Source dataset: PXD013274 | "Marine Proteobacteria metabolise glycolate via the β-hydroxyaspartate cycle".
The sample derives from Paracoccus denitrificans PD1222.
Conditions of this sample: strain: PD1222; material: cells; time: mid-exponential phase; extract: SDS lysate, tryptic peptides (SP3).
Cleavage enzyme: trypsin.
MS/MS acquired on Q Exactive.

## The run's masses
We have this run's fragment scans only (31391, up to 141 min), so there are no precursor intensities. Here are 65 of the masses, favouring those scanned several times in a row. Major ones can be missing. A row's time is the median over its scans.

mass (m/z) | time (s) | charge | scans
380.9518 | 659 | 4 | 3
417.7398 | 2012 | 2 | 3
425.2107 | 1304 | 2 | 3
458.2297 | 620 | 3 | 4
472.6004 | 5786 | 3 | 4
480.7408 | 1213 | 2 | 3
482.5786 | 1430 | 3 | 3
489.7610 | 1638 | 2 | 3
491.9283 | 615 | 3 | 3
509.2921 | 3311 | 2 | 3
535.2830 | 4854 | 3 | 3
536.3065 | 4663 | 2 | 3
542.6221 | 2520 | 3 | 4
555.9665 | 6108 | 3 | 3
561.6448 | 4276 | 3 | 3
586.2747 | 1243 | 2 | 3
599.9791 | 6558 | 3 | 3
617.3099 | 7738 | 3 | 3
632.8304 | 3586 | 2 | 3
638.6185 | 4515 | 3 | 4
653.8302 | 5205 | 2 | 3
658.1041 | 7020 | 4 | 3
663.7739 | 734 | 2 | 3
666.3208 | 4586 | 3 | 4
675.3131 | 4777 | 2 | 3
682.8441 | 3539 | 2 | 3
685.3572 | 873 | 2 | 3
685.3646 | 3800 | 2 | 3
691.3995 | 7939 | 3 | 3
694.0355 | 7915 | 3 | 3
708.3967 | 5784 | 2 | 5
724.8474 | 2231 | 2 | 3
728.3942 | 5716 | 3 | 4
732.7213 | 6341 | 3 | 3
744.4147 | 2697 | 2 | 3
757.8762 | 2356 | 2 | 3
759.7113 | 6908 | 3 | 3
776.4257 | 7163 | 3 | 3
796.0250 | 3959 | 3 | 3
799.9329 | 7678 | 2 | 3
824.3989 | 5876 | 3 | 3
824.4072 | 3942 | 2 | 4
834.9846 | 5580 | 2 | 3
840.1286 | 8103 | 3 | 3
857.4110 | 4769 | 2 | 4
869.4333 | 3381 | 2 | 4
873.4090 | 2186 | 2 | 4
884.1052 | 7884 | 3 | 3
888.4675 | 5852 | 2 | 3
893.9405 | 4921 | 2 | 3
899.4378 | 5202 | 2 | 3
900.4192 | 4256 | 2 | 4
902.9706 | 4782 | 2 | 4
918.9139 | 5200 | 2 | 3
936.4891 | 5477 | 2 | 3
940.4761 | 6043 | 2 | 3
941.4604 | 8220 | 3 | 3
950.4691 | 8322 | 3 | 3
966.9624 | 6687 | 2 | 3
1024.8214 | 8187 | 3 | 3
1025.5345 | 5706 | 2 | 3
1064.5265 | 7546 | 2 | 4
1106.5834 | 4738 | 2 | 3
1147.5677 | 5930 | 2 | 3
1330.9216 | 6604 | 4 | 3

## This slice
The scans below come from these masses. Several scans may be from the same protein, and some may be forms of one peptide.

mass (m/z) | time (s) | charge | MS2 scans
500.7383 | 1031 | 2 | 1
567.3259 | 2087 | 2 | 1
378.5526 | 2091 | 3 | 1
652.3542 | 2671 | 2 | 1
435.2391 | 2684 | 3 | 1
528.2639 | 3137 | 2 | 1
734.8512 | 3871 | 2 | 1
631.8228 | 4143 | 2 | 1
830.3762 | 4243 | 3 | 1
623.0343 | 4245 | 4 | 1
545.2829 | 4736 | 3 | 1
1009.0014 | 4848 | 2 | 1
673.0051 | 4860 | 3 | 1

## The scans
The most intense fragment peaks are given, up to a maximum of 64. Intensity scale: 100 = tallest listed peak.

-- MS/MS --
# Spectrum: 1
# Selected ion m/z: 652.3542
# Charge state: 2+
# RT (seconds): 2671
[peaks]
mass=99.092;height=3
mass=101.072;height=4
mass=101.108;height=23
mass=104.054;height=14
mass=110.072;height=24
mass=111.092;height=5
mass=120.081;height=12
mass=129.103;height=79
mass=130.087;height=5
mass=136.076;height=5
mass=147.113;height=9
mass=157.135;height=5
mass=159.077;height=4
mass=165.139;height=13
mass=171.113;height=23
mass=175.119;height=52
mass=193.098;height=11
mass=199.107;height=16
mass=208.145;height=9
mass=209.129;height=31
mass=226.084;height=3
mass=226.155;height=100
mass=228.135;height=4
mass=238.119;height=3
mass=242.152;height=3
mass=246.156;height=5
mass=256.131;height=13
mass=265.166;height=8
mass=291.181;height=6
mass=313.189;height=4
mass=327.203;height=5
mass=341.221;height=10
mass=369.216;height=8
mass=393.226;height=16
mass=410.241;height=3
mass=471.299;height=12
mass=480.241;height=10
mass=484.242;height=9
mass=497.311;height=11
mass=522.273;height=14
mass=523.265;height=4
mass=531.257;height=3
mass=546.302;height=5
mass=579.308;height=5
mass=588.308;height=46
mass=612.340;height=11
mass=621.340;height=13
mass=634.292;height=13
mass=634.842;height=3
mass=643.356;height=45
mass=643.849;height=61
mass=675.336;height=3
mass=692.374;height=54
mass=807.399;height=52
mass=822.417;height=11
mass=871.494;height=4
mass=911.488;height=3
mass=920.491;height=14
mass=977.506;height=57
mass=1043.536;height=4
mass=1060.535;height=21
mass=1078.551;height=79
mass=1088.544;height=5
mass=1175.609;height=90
Ion assignments: 175.12 = y1 +R | 246.16 = y2 +A | 393.23 = y3 +F | 522.27 = y4 +E | 621.34 = y5 +V | 692.37 = y6 +A | 807.40 = y7 +D | 920.49 = y8 +I | 977.51 = y9 +G | 1078.55 = y10 +T | 1175.61 = y11 +P | 588.31 = y11++ | 226.16 = b2 +KP | 327.20 = b3 +T | 497.31 = b5 +GI | 612.34 = b6 +D | 911.49 = b9 +AVE | 1060.54 = y10-H2O | 579.31 = y11-H2O++ | 208.15 = b2-H2O | 209.13 = b2-NH3 | 101.11 = a1 | 643.36 = prec-H2O++ | 643.85 = prec-NH3++ | 159.08 = int. TG | 171.11 = int. GI | 199.11 = int. PT | 238.12 = int. PTG-H2O | 256.13 = int. PTG | 369.22 = int. PTGI | 484.24 = int. PTGID | 120.08 = Imm-F
Interpretation: KPTGIDAVEFAR
Estimated probability: 99%
Protein: Imidazole glycerol phosphate synthase subunit HisF (hisF, A1B388)

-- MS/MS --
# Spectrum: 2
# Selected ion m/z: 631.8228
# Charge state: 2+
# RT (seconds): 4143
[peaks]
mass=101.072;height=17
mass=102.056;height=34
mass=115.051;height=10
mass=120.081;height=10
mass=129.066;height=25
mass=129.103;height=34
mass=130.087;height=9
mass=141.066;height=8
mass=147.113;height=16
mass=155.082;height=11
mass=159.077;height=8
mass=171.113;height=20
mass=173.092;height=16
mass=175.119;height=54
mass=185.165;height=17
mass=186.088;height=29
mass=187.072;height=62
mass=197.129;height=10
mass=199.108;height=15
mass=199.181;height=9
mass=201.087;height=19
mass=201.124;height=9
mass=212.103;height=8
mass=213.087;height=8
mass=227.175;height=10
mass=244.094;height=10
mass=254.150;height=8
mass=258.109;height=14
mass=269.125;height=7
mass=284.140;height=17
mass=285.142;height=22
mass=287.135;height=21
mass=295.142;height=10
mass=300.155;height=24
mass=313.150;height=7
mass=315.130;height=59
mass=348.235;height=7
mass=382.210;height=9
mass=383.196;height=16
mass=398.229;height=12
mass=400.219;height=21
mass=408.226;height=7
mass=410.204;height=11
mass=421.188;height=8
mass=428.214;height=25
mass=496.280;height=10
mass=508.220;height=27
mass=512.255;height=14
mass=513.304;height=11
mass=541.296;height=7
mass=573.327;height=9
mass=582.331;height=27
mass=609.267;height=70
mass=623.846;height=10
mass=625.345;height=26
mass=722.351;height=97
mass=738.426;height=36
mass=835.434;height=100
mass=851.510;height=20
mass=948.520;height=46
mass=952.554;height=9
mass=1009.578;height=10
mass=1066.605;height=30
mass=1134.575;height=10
Ion assignments: 175.12 = y1 +R | 421.19 = y3 +MD | 508.22 = y4 +S | 609.27 = y5 +T | 722.35 = y6 +L | 835.43 = y7 +L | 948.52 = y8 +I | 1134.58 = y10 +GE | 129.07 = b2 +GA | 186.09 = b3 +G | 315.13 = b4 +E | 428.21 = b5 +I | 541.30 = b6 +L | 410.20 = b5-H2O | 101.07 = a2 | 287.14 = a4 | 400.22 = a5 | 513.30 = a6 | 159.08 = int. GE-CO | 187.07 = int. GE | 199.18 = int. IL-CO | 227.18 = int. IL | 258.11 = int. AGE | 300.16 = int. GEI | 102.06 = Imm-E
Interpretation: GAGEILLTSMDR
Estimated probability: 99%
Protein: Imidazole glycerol phosphate synthase subunit HisF (hisF, A1B388)

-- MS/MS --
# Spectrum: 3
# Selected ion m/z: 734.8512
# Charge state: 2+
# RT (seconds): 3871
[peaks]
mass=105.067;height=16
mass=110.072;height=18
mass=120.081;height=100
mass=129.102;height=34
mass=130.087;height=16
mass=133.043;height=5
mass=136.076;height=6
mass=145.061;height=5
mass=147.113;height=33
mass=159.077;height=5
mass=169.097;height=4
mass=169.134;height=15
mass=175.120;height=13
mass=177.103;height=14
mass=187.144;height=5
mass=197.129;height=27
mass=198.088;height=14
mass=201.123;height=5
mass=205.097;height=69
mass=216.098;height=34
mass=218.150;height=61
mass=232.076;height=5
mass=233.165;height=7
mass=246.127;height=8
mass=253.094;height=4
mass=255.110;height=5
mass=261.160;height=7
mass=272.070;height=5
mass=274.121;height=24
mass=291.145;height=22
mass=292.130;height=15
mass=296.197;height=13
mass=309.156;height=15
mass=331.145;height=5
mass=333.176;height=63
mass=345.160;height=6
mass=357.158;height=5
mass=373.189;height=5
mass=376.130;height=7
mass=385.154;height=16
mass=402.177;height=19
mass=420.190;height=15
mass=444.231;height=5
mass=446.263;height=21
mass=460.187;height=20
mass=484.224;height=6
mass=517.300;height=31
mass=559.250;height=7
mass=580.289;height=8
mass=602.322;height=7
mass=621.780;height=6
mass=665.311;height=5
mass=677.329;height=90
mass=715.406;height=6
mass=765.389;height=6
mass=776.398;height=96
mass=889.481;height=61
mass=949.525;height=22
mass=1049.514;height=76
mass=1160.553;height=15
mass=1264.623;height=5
Ion assignments: 147.11 = y1 +K | 218.15 = y2 +A | 333.18 = y3 +D | 446.26 = y4 +I | 517.30 = y5 +A | 677.33 = y6 +C(cam) | 776.40 = y7 +V | 889.48 = y8 +I | 1049.51 = y9 +C(cam) | 205.10 = b2 +FG | 292.13 = b3 +S | 420.19 = b4 +Q | 129.10 = y1-H2O | 130.09 = y1-NH3 | 201.12 = y2-NH3 | 1160.55 = y10-NH3 | 580.29 = y10-H2O++ | 274.12 = b3-H2O | 402.18 = b4-H2O | 177.10 = a2 | 145.06 = int. GS | 198.09 = int. SQ-H2O | 216.10 = int. SQ | 232.08 = int. C(cam)A | 331.15 = int. VC(cam)A | 345.16 = int. C(cam)AI | 373.19 = int. C(cam)IV | 376.13 = int. SQC(cam) | 444.23 = int. IVC(cam)A | 460.19 = int. C(cam)AID | 120.08 = Imm-F | 133.04 = Imm-C(cam)
Interpretation: FGSQC(cam)IVC(cam)AIDAK
Estimated probability: 99%
Protein: Imidazole glycerol phosphate synthase subunit HisF (hisF, A1B388)
Likely also present: VPVIQAPM(ox)AGTATPHLAAEVGR, charge 3, m/z 734.72; its peaks: 175.12 = y1 | 197.13 = b2 | 296.20 = b3 | 602.32 = y6 | 715.41 = y7 | 949.53 = y9

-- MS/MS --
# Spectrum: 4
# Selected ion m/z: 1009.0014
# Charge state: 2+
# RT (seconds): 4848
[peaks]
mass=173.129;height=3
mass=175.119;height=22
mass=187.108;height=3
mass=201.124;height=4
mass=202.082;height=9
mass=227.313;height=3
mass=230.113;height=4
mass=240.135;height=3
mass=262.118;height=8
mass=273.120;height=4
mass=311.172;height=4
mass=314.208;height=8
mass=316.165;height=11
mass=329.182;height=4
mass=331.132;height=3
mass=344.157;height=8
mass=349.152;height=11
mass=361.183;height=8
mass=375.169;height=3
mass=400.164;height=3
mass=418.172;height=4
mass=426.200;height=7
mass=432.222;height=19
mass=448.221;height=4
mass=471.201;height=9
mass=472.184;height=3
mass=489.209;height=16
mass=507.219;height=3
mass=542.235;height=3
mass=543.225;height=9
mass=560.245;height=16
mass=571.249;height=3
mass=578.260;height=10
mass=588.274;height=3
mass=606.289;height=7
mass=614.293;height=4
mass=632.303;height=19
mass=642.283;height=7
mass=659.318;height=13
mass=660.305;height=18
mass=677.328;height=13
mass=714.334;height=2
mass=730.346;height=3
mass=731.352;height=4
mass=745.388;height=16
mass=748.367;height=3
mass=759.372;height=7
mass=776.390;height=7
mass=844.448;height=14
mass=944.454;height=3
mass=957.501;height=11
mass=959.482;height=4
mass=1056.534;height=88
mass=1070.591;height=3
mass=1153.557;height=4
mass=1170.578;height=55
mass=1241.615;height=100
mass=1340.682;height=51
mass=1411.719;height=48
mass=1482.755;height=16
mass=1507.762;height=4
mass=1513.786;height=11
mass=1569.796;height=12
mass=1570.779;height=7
Ion assignments: 175.12 = y1 +R | 361.18 = y3 +AD | 432.22 = y4 +A | 632.30 = y6 +AE | 745.39 = y7 +I | 844.45 = y8 +V | 959.48 = y9 +D | 1056.53 = y10 +P | 1170.58 = y11 +N | 1241.62 = y12 +A | 1340.68 = y13 +V | 1411.72 = y14 +A | 1482.76 = y15 +A | 1569.80 = y16 +S | 187.11 = b2 +VS | 448.22 = b4 +FN | 606.29 = b6 +SA | 677.33 = b7 +A | 776.39 = b8 +V | 273.12 = y2-NH3 | 344.16 = y3-NH3 | 614.29 = y6-H2O | 1153.56 = y11-NH3 | 316.17 = b3-H2O | 588.27 = b6-H2O | 659.32 = b7-H2O | 660.31 = b7-NH3 | 759.37 = b8-NH3 | 944.45 = b10-NH3 | 202.08 = int. NS | 230.11 = int. SAA | 262.12 = int. FN | 329.18 = int. SAAV | 349.15 = int. SFN | 426.20 = int. NPDV
Interpretation: VSFNSAAVANPDVIAEAADR
Estimated probability: 65%
Alternative assignments: VSFNSAAVANPDVLAEAADR (prob. 35%)
Leucine and isoleucine cannot be told apart here.
Protein: Imidazole glycerol phosphate synthase subunit HisF (hisF, A1B388)

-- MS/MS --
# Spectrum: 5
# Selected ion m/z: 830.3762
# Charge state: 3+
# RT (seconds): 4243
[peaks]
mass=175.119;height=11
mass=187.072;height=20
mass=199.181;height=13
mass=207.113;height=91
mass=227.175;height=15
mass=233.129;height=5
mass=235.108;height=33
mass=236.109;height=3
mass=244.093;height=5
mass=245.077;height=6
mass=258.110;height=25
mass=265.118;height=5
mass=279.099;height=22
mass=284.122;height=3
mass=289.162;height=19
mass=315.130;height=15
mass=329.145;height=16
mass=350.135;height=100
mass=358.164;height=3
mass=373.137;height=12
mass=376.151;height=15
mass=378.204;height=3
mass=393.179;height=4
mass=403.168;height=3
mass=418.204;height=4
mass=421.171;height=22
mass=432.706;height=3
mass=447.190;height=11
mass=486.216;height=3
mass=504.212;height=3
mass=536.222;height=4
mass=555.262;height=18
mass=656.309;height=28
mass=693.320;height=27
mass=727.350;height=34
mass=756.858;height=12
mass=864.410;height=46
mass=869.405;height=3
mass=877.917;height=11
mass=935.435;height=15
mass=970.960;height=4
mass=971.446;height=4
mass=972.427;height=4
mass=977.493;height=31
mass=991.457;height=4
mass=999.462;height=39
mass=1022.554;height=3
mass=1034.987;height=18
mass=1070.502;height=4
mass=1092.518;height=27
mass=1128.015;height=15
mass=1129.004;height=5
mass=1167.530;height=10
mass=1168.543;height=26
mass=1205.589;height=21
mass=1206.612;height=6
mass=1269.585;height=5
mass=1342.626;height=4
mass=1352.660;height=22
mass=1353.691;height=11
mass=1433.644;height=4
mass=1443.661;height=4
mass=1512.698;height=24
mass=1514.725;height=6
Ion assignments: 175.12 = y1 +R | 289.16 = y2 +N | 418.20 = y3 +E | 555.26 = y4 +H | 656.31 = y5 +T | 727.35 = y6 +A | 864.41 = y7 +H | 432.71 = y7++ | 977.49 = y8 +I | 1092.52 = y9 +D | 1205.59 = y10 +L | 1352.66 = y11 +F | 1512.70 = y12 +C(cam) | 756.86 = y12++ | 877.92 = y14++ +EI | 935.44 = y15++ +D | 970.96 = y16++ +A | 999.46 = y17++ +G | 1034.99 = y18++ +A | 1070.50 = y19++ +A | 1128.02 = y20++ +D | 235.11 = b2 +AY | 350.14 = b3 +D | 421.17 = b4 +A | 869.41 = y14-NH3++ | 403.17 = b4-H2O | 207.11 = a2 | 393.18 = a4 | 187.07 = int. DA | 244.09 = int. EN | 245.08 = int. DE | 258.11 = int. DAA | 279.10 = int. YD | 315.13 = int. DAAG | 358.16 = int. DEI | 373.14 = int. GADE
Interpretation: AYDAAGADEIC(cam)FLDIHATHENR
Estimated probability: 99%
Protein: Imidazole glycerol phosphate synthase subunit HisF (hisF, A1B388)

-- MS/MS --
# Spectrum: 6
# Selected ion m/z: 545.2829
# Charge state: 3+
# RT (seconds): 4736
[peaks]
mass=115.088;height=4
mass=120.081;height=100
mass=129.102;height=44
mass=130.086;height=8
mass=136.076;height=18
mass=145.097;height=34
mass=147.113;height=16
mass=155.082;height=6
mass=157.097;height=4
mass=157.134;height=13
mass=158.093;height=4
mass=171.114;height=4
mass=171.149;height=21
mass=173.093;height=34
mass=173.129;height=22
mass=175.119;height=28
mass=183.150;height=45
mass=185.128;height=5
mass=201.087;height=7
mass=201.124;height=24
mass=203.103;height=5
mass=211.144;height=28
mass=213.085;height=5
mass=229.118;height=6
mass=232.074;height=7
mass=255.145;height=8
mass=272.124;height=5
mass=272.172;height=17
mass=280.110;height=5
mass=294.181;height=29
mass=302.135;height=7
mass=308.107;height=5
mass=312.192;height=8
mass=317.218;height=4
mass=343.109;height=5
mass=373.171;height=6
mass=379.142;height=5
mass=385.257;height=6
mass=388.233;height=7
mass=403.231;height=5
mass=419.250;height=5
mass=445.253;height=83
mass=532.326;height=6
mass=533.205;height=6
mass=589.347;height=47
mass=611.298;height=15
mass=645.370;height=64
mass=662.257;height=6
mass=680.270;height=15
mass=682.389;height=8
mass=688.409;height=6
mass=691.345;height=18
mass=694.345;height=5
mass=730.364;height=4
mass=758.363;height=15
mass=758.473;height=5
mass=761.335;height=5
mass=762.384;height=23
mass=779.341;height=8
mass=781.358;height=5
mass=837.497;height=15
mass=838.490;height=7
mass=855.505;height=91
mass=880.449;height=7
Ion assignments: 175.12 = y1 +R | 388.23 = y4 +GGV | 445.25 = y5 +G | 645.37 = y7 +TV | 855.51 = y9 +PL | 173.09 = b2 +TA | 302.14 = b3 +E | 373.17 = b4 +A | 533.21 = b5 +C(cam) | 680.27 = b6 +F | 779.34 = b7 +V | 158.09 = y1-NH3 | 837.50 = y9-H2O | 419.25 = y9-H2O++ | 155.08 = b2-H2O | 662.26 = b6-H2O | 761.34 = b7-H2O | 145.10 = a2 | 129.10 = int. VG-CO | 157.10 = int. VG | 173.13 = int. TV-CO | 183.15 = int. PL-CO | 201.09 = int. AE | 201.12 = int. TV | 211.14 = int. PL | 232.07 = int. AC(cam) | 272.12 = int. AEA | 280.11 = int. C(cam)F-CO | 294.18 = int. PLT-H2O | 308.11 = int. C(cam)F | 312.19 = int. PLT | 379.14 = int. AC(cam)F | 120.08 = Imm-F
Interpretation: TAEAC(cam)FVPLTVGGGVR
Estimated probability: 99%
Protein: Imidazole glycerol phosphate synthase subunit HisF (hisF, A1B388)
Likely also present: HMIATGFLAGEGMGLK, charge 3, m/z 544.95; its peaks: 147.11 = y1 | 317.22 = y3 | 611.30 = b6 | 691.35 = y7 | 758.36 = b7 | 762.38 = y8

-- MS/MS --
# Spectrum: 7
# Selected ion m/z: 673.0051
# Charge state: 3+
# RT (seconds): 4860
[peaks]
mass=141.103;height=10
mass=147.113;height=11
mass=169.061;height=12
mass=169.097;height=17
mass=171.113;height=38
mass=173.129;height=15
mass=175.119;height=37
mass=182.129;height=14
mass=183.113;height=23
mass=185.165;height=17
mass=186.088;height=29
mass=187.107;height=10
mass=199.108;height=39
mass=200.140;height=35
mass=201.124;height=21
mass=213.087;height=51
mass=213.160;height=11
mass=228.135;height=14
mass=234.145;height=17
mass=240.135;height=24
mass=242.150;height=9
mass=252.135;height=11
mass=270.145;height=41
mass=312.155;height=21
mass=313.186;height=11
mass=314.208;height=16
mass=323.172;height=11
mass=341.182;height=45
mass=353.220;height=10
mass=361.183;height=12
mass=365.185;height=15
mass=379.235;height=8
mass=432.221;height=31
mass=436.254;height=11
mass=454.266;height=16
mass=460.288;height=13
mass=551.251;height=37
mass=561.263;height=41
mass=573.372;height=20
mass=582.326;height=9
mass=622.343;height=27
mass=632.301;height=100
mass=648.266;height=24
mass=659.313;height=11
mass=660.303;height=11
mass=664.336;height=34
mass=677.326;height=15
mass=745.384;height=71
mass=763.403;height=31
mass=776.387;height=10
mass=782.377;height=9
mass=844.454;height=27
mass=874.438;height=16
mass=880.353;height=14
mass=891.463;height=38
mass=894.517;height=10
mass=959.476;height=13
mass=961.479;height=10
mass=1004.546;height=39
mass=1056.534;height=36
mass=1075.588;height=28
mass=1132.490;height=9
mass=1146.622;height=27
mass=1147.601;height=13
Ion assignments: 175.12 = y1 +R | 361.18 = y3 +AD | 432.22 = y4 +A | 561.26 = y5 +E | 632.30 = y6 +A | 745.38 = y7 +I | 844.45 = y8 +V | 959.48 = y9 +D | 1056.53 = y10 +P | 187.11 = b2 +VS | 677.33 = b7 | 776.39 = b8 +V | 961.48 = b10 +AN | 169.10 = b2-H2O | 659.31 = b7-H2O | 660.30 = b7-NH3 | 242.15 = int. AAV | 312.16 = int. PDV | 313.19 = int. AAVA
Interpretation: VSFNSAAVANPDVIAEAADR
Estimated probability: 65%
Alternative assignments: VSFNSAAVANPDVLAEAADR (prob. 35%)
Leucine and isoleucine cannot be told apart here.
Protein: Imidazole glycerol phosphate synthase subunit HisF (hisF, A1B388)
Likely also present: TPAALQVIGEMSK, charge 2, m/z 672.86; its peaks: 147.11 = y1 | 199.11 = b2 | 234.15 = y2 | 270.15 = b3 | 341.18 = b4 | 365.19 = y3 | 454.27 = b5 | 551.25 = y5 | 582.33 = b6 | 664.34 = y6 | 763.40 = y7 | 891.46 = y8 | 1004.55 = y9 | 1075.59 = y10 | 1146.62 = y11

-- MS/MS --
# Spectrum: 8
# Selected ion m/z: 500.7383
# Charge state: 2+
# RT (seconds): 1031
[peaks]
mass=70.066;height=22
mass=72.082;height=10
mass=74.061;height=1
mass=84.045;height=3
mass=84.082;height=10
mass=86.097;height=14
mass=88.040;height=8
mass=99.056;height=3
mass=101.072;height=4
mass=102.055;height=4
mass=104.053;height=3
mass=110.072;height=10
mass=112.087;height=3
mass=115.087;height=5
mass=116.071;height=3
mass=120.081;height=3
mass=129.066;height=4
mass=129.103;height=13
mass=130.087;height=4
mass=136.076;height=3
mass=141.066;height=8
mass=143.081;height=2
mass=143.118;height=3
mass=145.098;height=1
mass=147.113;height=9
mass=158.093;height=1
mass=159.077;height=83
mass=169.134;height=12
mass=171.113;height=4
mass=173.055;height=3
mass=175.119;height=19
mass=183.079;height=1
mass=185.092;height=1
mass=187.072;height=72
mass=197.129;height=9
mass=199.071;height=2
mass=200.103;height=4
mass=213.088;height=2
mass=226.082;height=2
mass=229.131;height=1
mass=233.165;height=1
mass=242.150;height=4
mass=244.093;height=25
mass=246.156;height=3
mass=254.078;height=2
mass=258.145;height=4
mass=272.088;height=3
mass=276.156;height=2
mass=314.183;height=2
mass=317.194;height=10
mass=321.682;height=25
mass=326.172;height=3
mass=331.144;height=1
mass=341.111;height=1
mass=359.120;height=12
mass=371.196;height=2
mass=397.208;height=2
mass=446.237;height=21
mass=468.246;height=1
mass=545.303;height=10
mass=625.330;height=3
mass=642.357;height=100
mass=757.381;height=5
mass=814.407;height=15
Ion assignments: 175.12 = y1 +R | 246.16 = y2 +A | 317.19 = y3 +A | 446.24 = y4 +E | 545.30 = y5 +V | 642.36 = y6 +P | 321.68 = y6++ | 757.38 = y7 +D | 814.41 = y8 +G | 187.07 = b2 +DA | 244.09 = b3 +G | 359.12 = b4 +D | 158.09 = y1-NH3 | 229.13 = y2-NH3 | 625.33 = y6-NH3 | 226.08 = b3-H2O | 341.11 = b4-H2O | 88.04 = a1 | 159.08 = a2 | 101.07 = int. AG-CO | 115.09 = int. AA-CO | 129.07 = int. AG | 143.08 = int. AA | 169.13 = int. PV-CO | 173.06 = int. GD | 185.09 = int. DP-CO | 197.13 = int. PV | 213.09 = int. DP | 326.17 = int. PVE | 371.20 = int. VEAA | 397.21 = int. PVEA | 468.25 = int. PVEAA | 70.07 = Imm-P | 72.08 = Imm-V | 84.05 = Imm-E-H2O | 102.06 = Imm-E | 112.09 = Imm-R-NH3
Interpretation: DAGDPVEAAR
Estimated probability: 99%
Protein: Imidazole glycerol phosphate synthase subunit HisF (hisF, A1B388)

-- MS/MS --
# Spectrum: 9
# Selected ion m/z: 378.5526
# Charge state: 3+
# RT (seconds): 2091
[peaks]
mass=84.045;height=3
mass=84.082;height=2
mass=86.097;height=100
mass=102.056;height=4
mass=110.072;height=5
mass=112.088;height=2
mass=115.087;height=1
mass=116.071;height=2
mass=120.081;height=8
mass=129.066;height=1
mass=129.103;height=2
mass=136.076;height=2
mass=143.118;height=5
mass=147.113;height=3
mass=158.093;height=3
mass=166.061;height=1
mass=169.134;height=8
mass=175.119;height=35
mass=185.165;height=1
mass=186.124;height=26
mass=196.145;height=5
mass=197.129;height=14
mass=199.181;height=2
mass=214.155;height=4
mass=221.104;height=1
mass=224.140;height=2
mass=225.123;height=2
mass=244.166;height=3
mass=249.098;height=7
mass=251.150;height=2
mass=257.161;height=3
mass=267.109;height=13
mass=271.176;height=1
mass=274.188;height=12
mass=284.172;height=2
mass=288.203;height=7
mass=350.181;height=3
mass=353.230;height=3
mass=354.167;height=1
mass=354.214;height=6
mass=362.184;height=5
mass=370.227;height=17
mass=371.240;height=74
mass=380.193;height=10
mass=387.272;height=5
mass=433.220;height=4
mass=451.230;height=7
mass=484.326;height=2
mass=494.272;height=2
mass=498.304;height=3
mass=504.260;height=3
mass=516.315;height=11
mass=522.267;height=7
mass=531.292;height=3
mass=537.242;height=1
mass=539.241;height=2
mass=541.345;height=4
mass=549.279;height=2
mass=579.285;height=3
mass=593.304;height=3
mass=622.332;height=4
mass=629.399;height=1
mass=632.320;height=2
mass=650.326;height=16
Ion assignments: 175.12 = y1 +R | 274.19 = y2 +V | 371.24 = y3 +P | 186.12 = y3++ | 484.33 = y4 +I | 541.35 = y5 +G | 271.18 = y5++ | 267.11 = b2 +EH | 380.19 = b3 +L | 451.23 = b4 +A | 522.27 = b5 +A | 593.30 = b6 +A | 650.33 = b7 +G | 158.09 = y1-NH3 | 257.16 = y2-NH3 | 353.23 = y3-H2O | 354.21 = y3-NH3 | 249.10 = b2-H2O | 362.18 = b3-H2O | 433.22 = b4-H2O | 504.26 = b5-H2O | 632.32 = b7-H2O | 102.06 = a1 | 494.27 = a5 | 622.33 = a7 | 129.07 = int. AG | 169.13 = int. PV-CO | 197.13 = int. PV | 251.15 = int. HL | 84.05 = Imm-E-H2O | 86.10 = Imm-L/I | 110.07 = Imm-H | 112.09 = Imm-R-NH3
Interpretation: EHLAAAGIPVR
Estimated probability: 99%
Protein: Imidazole glycerol phosphate synthase subunit HisF (hisF, A1B388)

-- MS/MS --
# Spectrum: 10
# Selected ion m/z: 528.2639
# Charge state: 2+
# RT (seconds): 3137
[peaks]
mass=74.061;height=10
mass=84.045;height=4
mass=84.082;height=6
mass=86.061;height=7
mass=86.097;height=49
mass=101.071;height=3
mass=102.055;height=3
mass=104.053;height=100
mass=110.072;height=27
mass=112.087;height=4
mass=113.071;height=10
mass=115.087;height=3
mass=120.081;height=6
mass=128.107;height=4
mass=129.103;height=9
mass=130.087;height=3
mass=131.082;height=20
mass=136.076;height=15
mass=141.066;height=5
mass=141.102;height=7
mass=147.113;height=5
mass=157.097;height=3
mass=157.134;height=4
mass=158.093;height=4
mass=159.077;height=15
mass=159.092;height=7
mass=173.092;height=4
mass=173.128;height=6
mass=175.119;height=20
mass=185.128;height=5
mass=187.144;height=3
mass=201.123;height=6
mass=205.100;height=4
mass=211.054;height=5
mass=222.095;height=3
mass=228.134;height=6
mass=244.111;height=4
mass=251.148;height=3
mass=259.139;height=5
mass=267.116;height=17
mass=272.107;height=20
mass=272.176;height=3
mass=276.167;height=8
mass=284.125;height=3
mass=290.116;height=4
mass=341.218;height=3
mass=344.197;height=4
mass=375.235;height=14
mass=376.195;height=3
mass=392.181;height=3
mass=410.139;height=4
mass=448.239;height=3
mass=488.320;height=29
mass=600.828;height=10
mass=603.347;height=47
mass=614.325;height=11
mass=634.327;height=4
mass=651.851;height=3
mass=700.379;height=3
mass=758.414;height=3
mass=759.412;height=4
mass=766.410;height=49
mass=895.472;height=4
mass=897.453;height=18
Ion assignments: 175.12 = y1 +R | 276.17 = y2 +T | 375.24 = y3 +V | 488.32 = y4 +L | 603.35 = y5 +D | 766.41 = y6 +Y | 897.45 = y7 +M | 159.08 = b2 +GT | 290.12 = b3 +M | 158.09 = y1-NH3 | 259.14 = y2-NH3 | 141.07 = b2-H2O | 272.11 = b3-H2O | 131.08 = a2 | 173.13 = int. VT-CO | 201.12 = int. VT | 392.18 = int. YDL | 410.14 = int. MYD | 74.06 = Imm-T | 86.10 = Imm-L/I | 104.05 = Imm-M | 112.09 = Imm-R-NH3 | 136.08 = Imm-Y
Interpretation: GTMYDLVTR
Estimated probability: 99%
Protein: Imidazole glycerol phosphate synthase subunit HisF (hisF, A1B388)

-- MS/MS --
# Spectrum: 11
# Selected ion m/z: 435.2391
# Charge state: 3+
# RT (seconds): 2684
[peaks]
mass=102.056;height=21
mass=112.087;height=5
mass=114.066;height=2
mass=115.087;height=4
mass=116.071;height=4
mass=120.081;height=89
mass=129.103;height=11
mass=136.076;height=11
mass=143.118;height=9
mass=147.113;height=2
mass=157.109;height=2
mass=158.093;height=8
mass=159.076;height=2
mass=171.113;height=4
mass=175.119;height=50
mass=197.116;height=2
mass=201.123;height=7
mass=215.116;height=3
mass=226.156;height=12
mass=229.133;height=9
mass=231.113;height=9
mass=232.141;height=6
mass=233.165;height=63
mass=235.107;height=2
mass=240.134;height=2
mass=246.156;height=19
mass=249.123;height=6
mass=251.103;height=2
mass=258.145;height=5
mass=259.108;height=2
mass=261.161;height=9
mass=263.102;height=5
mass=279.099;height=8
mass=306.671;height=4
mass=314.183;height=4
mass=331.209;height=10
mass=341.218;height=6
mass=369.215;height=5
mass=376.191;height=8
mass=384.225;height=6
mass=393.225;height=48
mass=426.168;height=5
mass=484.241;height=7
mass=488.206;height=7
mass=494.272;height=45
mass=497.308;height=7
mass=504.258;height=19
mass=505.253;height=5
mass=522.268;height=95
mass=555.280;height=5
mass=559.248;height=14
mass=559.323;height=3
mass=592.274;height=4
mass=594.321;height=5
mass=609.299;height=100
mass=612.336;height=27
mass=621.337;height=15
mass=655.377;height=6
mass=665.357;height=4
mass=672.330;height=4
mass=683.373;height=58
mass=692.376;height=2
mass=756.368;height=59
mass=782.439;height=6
Same neutral mass as scan 1, in a different charge state and at about the same time. Recurring here: scan 1's b5, b6, y1, y2, y3, y4, y5 and y6.
Ion assignments: 175.12 = y1 +R | 246.16 = y2 +A | 393.23 = y3 +F | 197.12 = y3++ | 522.27 = y4 +E | 621.34 = y5 +V | 692.38 = y6 +A | 226.16 = b2 +KP | 384.23 = b4 +TG | 497.31 = b5 +I | 612.34 = b6 +D | 306.67 = b6++ | 683.37 = b7 +A | 782.44 = b8 +V | 157.11 = y1-H2O | 158.09 = y1-NH3 | 229.13 = y2-NH3 | 504.26 = y4-H2O | 594.32 = b6-H2O | 665.36 = b7-H2O | 655.38 = a7 | 143.12 = int. GI-CO | 159.08 = int. TG | 171.11 = int. GI | 369.22 = int. PTGI | 484.24 = int. PTGID | 555.28 = int. PTGIDA | 102.06 = Imm-E | 112.09 = Imm-R-NH3 | 120.08 = Imm-F
Interpretation: KPTGIDAVEFAR
Estimated probability: 99%
Protein: Imidazole glycerol phosphate synthase subunit HisF (hisF, A1B388)

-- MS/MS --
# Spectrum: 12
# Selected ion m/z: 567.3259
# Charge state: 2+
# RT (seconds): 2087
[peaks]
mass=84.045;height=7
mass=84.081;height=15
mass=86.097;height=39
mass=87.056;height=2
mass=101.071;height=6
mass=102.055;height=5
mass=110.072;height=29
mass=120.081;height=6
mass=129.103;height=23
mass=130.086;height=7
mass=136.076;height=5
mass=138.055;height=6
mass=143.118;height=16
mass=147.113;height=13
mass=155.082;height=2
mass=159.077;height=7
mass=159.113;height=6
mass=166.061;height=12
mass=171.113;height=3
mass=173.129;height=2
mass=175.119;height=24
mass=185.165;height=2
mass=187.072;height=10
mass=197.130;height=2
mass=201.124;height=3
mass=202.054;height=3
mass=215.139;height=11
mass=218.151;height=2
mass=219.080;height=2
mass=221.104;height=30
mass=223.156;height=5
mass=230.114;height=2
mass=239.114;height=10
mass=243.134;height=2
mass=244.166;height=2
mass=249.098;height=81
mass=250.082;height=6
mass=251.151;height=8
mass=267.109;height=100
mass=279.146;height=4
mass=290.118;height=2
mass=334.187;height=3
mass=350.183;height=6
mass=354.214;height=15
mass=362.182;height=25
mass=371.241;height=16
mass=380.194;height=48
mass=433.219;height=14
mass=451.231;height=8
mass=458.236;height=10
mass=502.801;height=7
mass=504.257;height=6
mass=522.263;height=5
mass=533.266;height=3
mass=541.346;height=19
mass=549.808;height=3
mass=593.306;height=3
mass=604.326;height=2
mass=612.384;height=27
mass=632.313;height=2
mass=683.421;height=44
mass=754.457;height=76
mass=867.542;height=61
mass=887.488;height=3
Same neutral mass as scan 9, at another charge and at about the same time. Shared peaks include that scan's b2, b3, b4, b5, b6, y1, y3 and y5.
Ion assignments: 175.12 = y1 +R | 371.24 = y3 +PV | 541.35 = y5 +GI | 612.38 = y6 +A | 683.42 = y7 +A | 754.46 = y8 +A | 867.54 = y9 +L | 502.80 = y10++ +H | 267.11 = b2 +EH | 380.19 = b3 +L | 451.23 = b4 +A | 522.26 = b5 +A | 593.31 = b6 +A | 354.21 = y3-NH3 | 249.10 = b2-H2O | 362.18 = b3-H2O | 433.22 = b4-H2O | 504.26 = b5-H2O | 632.31 = b7-H2O | 102.06 = a1 | 239.11 = a2 | 143.12 = int. GI-CO | 171.11 = int. GI | 197.13 = int. PV | 223.16 = int. HL-CO | 251.15 = int. HL | 84.05 = Imm-E-H2O | 86.10 = Imm-L/I | 110.07 = Imm-H
Interpretation: EHLAAAGIPVR
Estimated probability: 99%
Protein: Imidazole glycerol phosphate synthase subunit HisF (hisF, A1B388)

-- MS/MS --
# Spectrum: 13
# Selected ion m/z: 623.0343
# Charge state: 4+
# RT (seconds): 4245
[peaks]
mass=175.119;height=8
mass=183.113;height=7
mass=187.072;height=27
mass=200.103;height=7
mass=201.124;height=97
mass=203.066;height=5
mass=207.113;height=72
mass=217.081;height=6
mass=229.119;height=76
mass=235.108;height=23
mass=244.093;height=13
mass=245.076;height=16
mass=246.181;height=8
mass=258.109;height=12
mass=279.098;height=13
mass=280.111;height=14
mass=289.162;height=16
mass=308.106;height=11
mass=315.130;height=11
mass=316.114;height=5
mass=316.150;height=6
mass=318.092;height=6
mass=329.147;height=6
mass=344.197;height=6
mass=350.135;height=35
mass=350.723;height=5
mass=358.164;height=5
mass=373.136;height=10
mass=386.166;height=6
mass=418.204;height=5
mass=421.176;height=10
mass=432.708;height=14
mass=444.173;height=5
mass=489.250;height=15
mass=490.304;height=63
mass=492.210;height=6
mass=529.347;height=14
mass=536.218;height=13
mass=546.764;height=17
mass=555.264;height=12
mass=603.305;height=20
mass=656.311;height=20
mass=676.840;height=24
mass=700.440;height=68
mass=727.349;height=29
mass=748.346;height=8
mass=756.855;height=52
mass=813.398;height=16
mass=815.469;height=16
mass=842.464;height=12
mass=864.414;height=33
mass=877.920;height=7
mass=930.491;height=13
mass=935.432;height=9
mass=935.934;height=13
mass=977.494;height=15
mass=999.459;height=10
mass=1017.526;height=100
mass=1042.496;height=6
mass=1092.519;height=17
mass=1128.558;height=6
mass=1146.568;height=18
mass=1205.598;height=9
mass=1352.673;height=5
The same neutral mass as scan 5, in a different charge state and at about the same time. The peaks in common include that scan's y8, y9, y10, y11, y12++, y14++, y15++ and y17++.
Ion assignments: 175.12 = y1 +R | 289.16 = y2 +N | 418.20 = y3 +E | 555.26 = y4 +H | 656.31 = y5 +T | 727.35 = y6 +A | 864.41 = y7 +H | 432.71 = y7++ | 977.49 = y8 +I | 489.25 = y8++ | 1092.52 = y9 +D | 546.76 = y9++ | 1205.60 = y10 +L | 603.31 = y10++ | 1352.67 = y11 +F | 676.84 = y11++ | 756.86 = y12++ +C(cam) | 813.40 = y13++ +I | 877.92 = y14++ +E | 935.43 = y15++ +D | 999.46 = y17++ +GA | 235.11 = b2 +AY | 350.14 = b3 +D | 421.18 = b4 +A | 492.21 = b5 +A | 748.35 = y12-NH3++ | 207.11 = a2 | 187.07 = int. DA | 200.10 = int. AAG | 201.12 = int. LD-CO | 217.08 = int. DE-CO | 229.12 = int. LD | 244.09 = int. EN | 245.08 = int. DE | 258.11 = int. DAA | 279.10 = int. YD | 280.11 = int. C(cam)F-CO | 308.11 = int. C(cam)F | 315.13 = int. DAAG | 316.11 = int. ADE | 358.16 = int. DEI | 373.14 = int. GADE | 536.22 = int. C(cam)FLD | 935.93 = y15++ isotope
Interpretation: AYDAAGADEIC(cam)FLDIHATHENR
Estimated probability: 99%
Protein: Imidazole glycerol phosphate synthase subunit HisF (hisF, A1B388)

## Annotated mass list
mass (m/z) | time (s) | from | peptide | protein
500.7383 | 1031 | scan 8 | DAGDPVEAAR | hisF
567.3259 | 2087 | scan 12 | EHLAAAGIPVR | hisF
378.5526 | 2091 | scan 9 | EHLAAAGIPVR | hisF
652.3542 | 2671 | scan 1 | KPTGIDAVEFAR | hisF
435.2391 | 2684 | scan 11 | KPTGIDAVEFAR | hisF
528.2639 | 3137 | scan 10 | GTMYDLVTR | hisF
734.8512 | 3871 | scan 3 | FGSQC(cam)IVC(cam)AIDAK | hisF
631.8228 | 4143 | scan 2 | GAGEILLTSMDR | hisF
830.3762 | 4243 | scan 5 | AYDAAGADEIC(cam)FLDIHATHENR | hisF
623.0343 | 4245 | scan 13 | AYDAAGADEIC(cam)FLDIHATHENR | hisF
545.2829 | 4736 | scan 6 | TAEAC(cam)FVPLTVGGGVR | hisF
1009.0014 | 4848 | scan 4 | VSFNSAAVANPDVIAEAADR (I or L uncertain) | hisF
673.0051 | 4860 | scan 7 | VSFNSAAVANPDVIAEAADR (I or L uncertain) | hisF

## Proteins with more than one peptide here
- Scans 1, 2, 3, 4, 5, 6, 7, 8, 9, 10, 11, 12 and 13: 9 peptides of Imidazole glycerol phosphate synthase subunit HisF (hisF, A1B388). These scans cover residues 28-84, 100-132, 148-159, 165-176 and 241-251 of its 253 residues.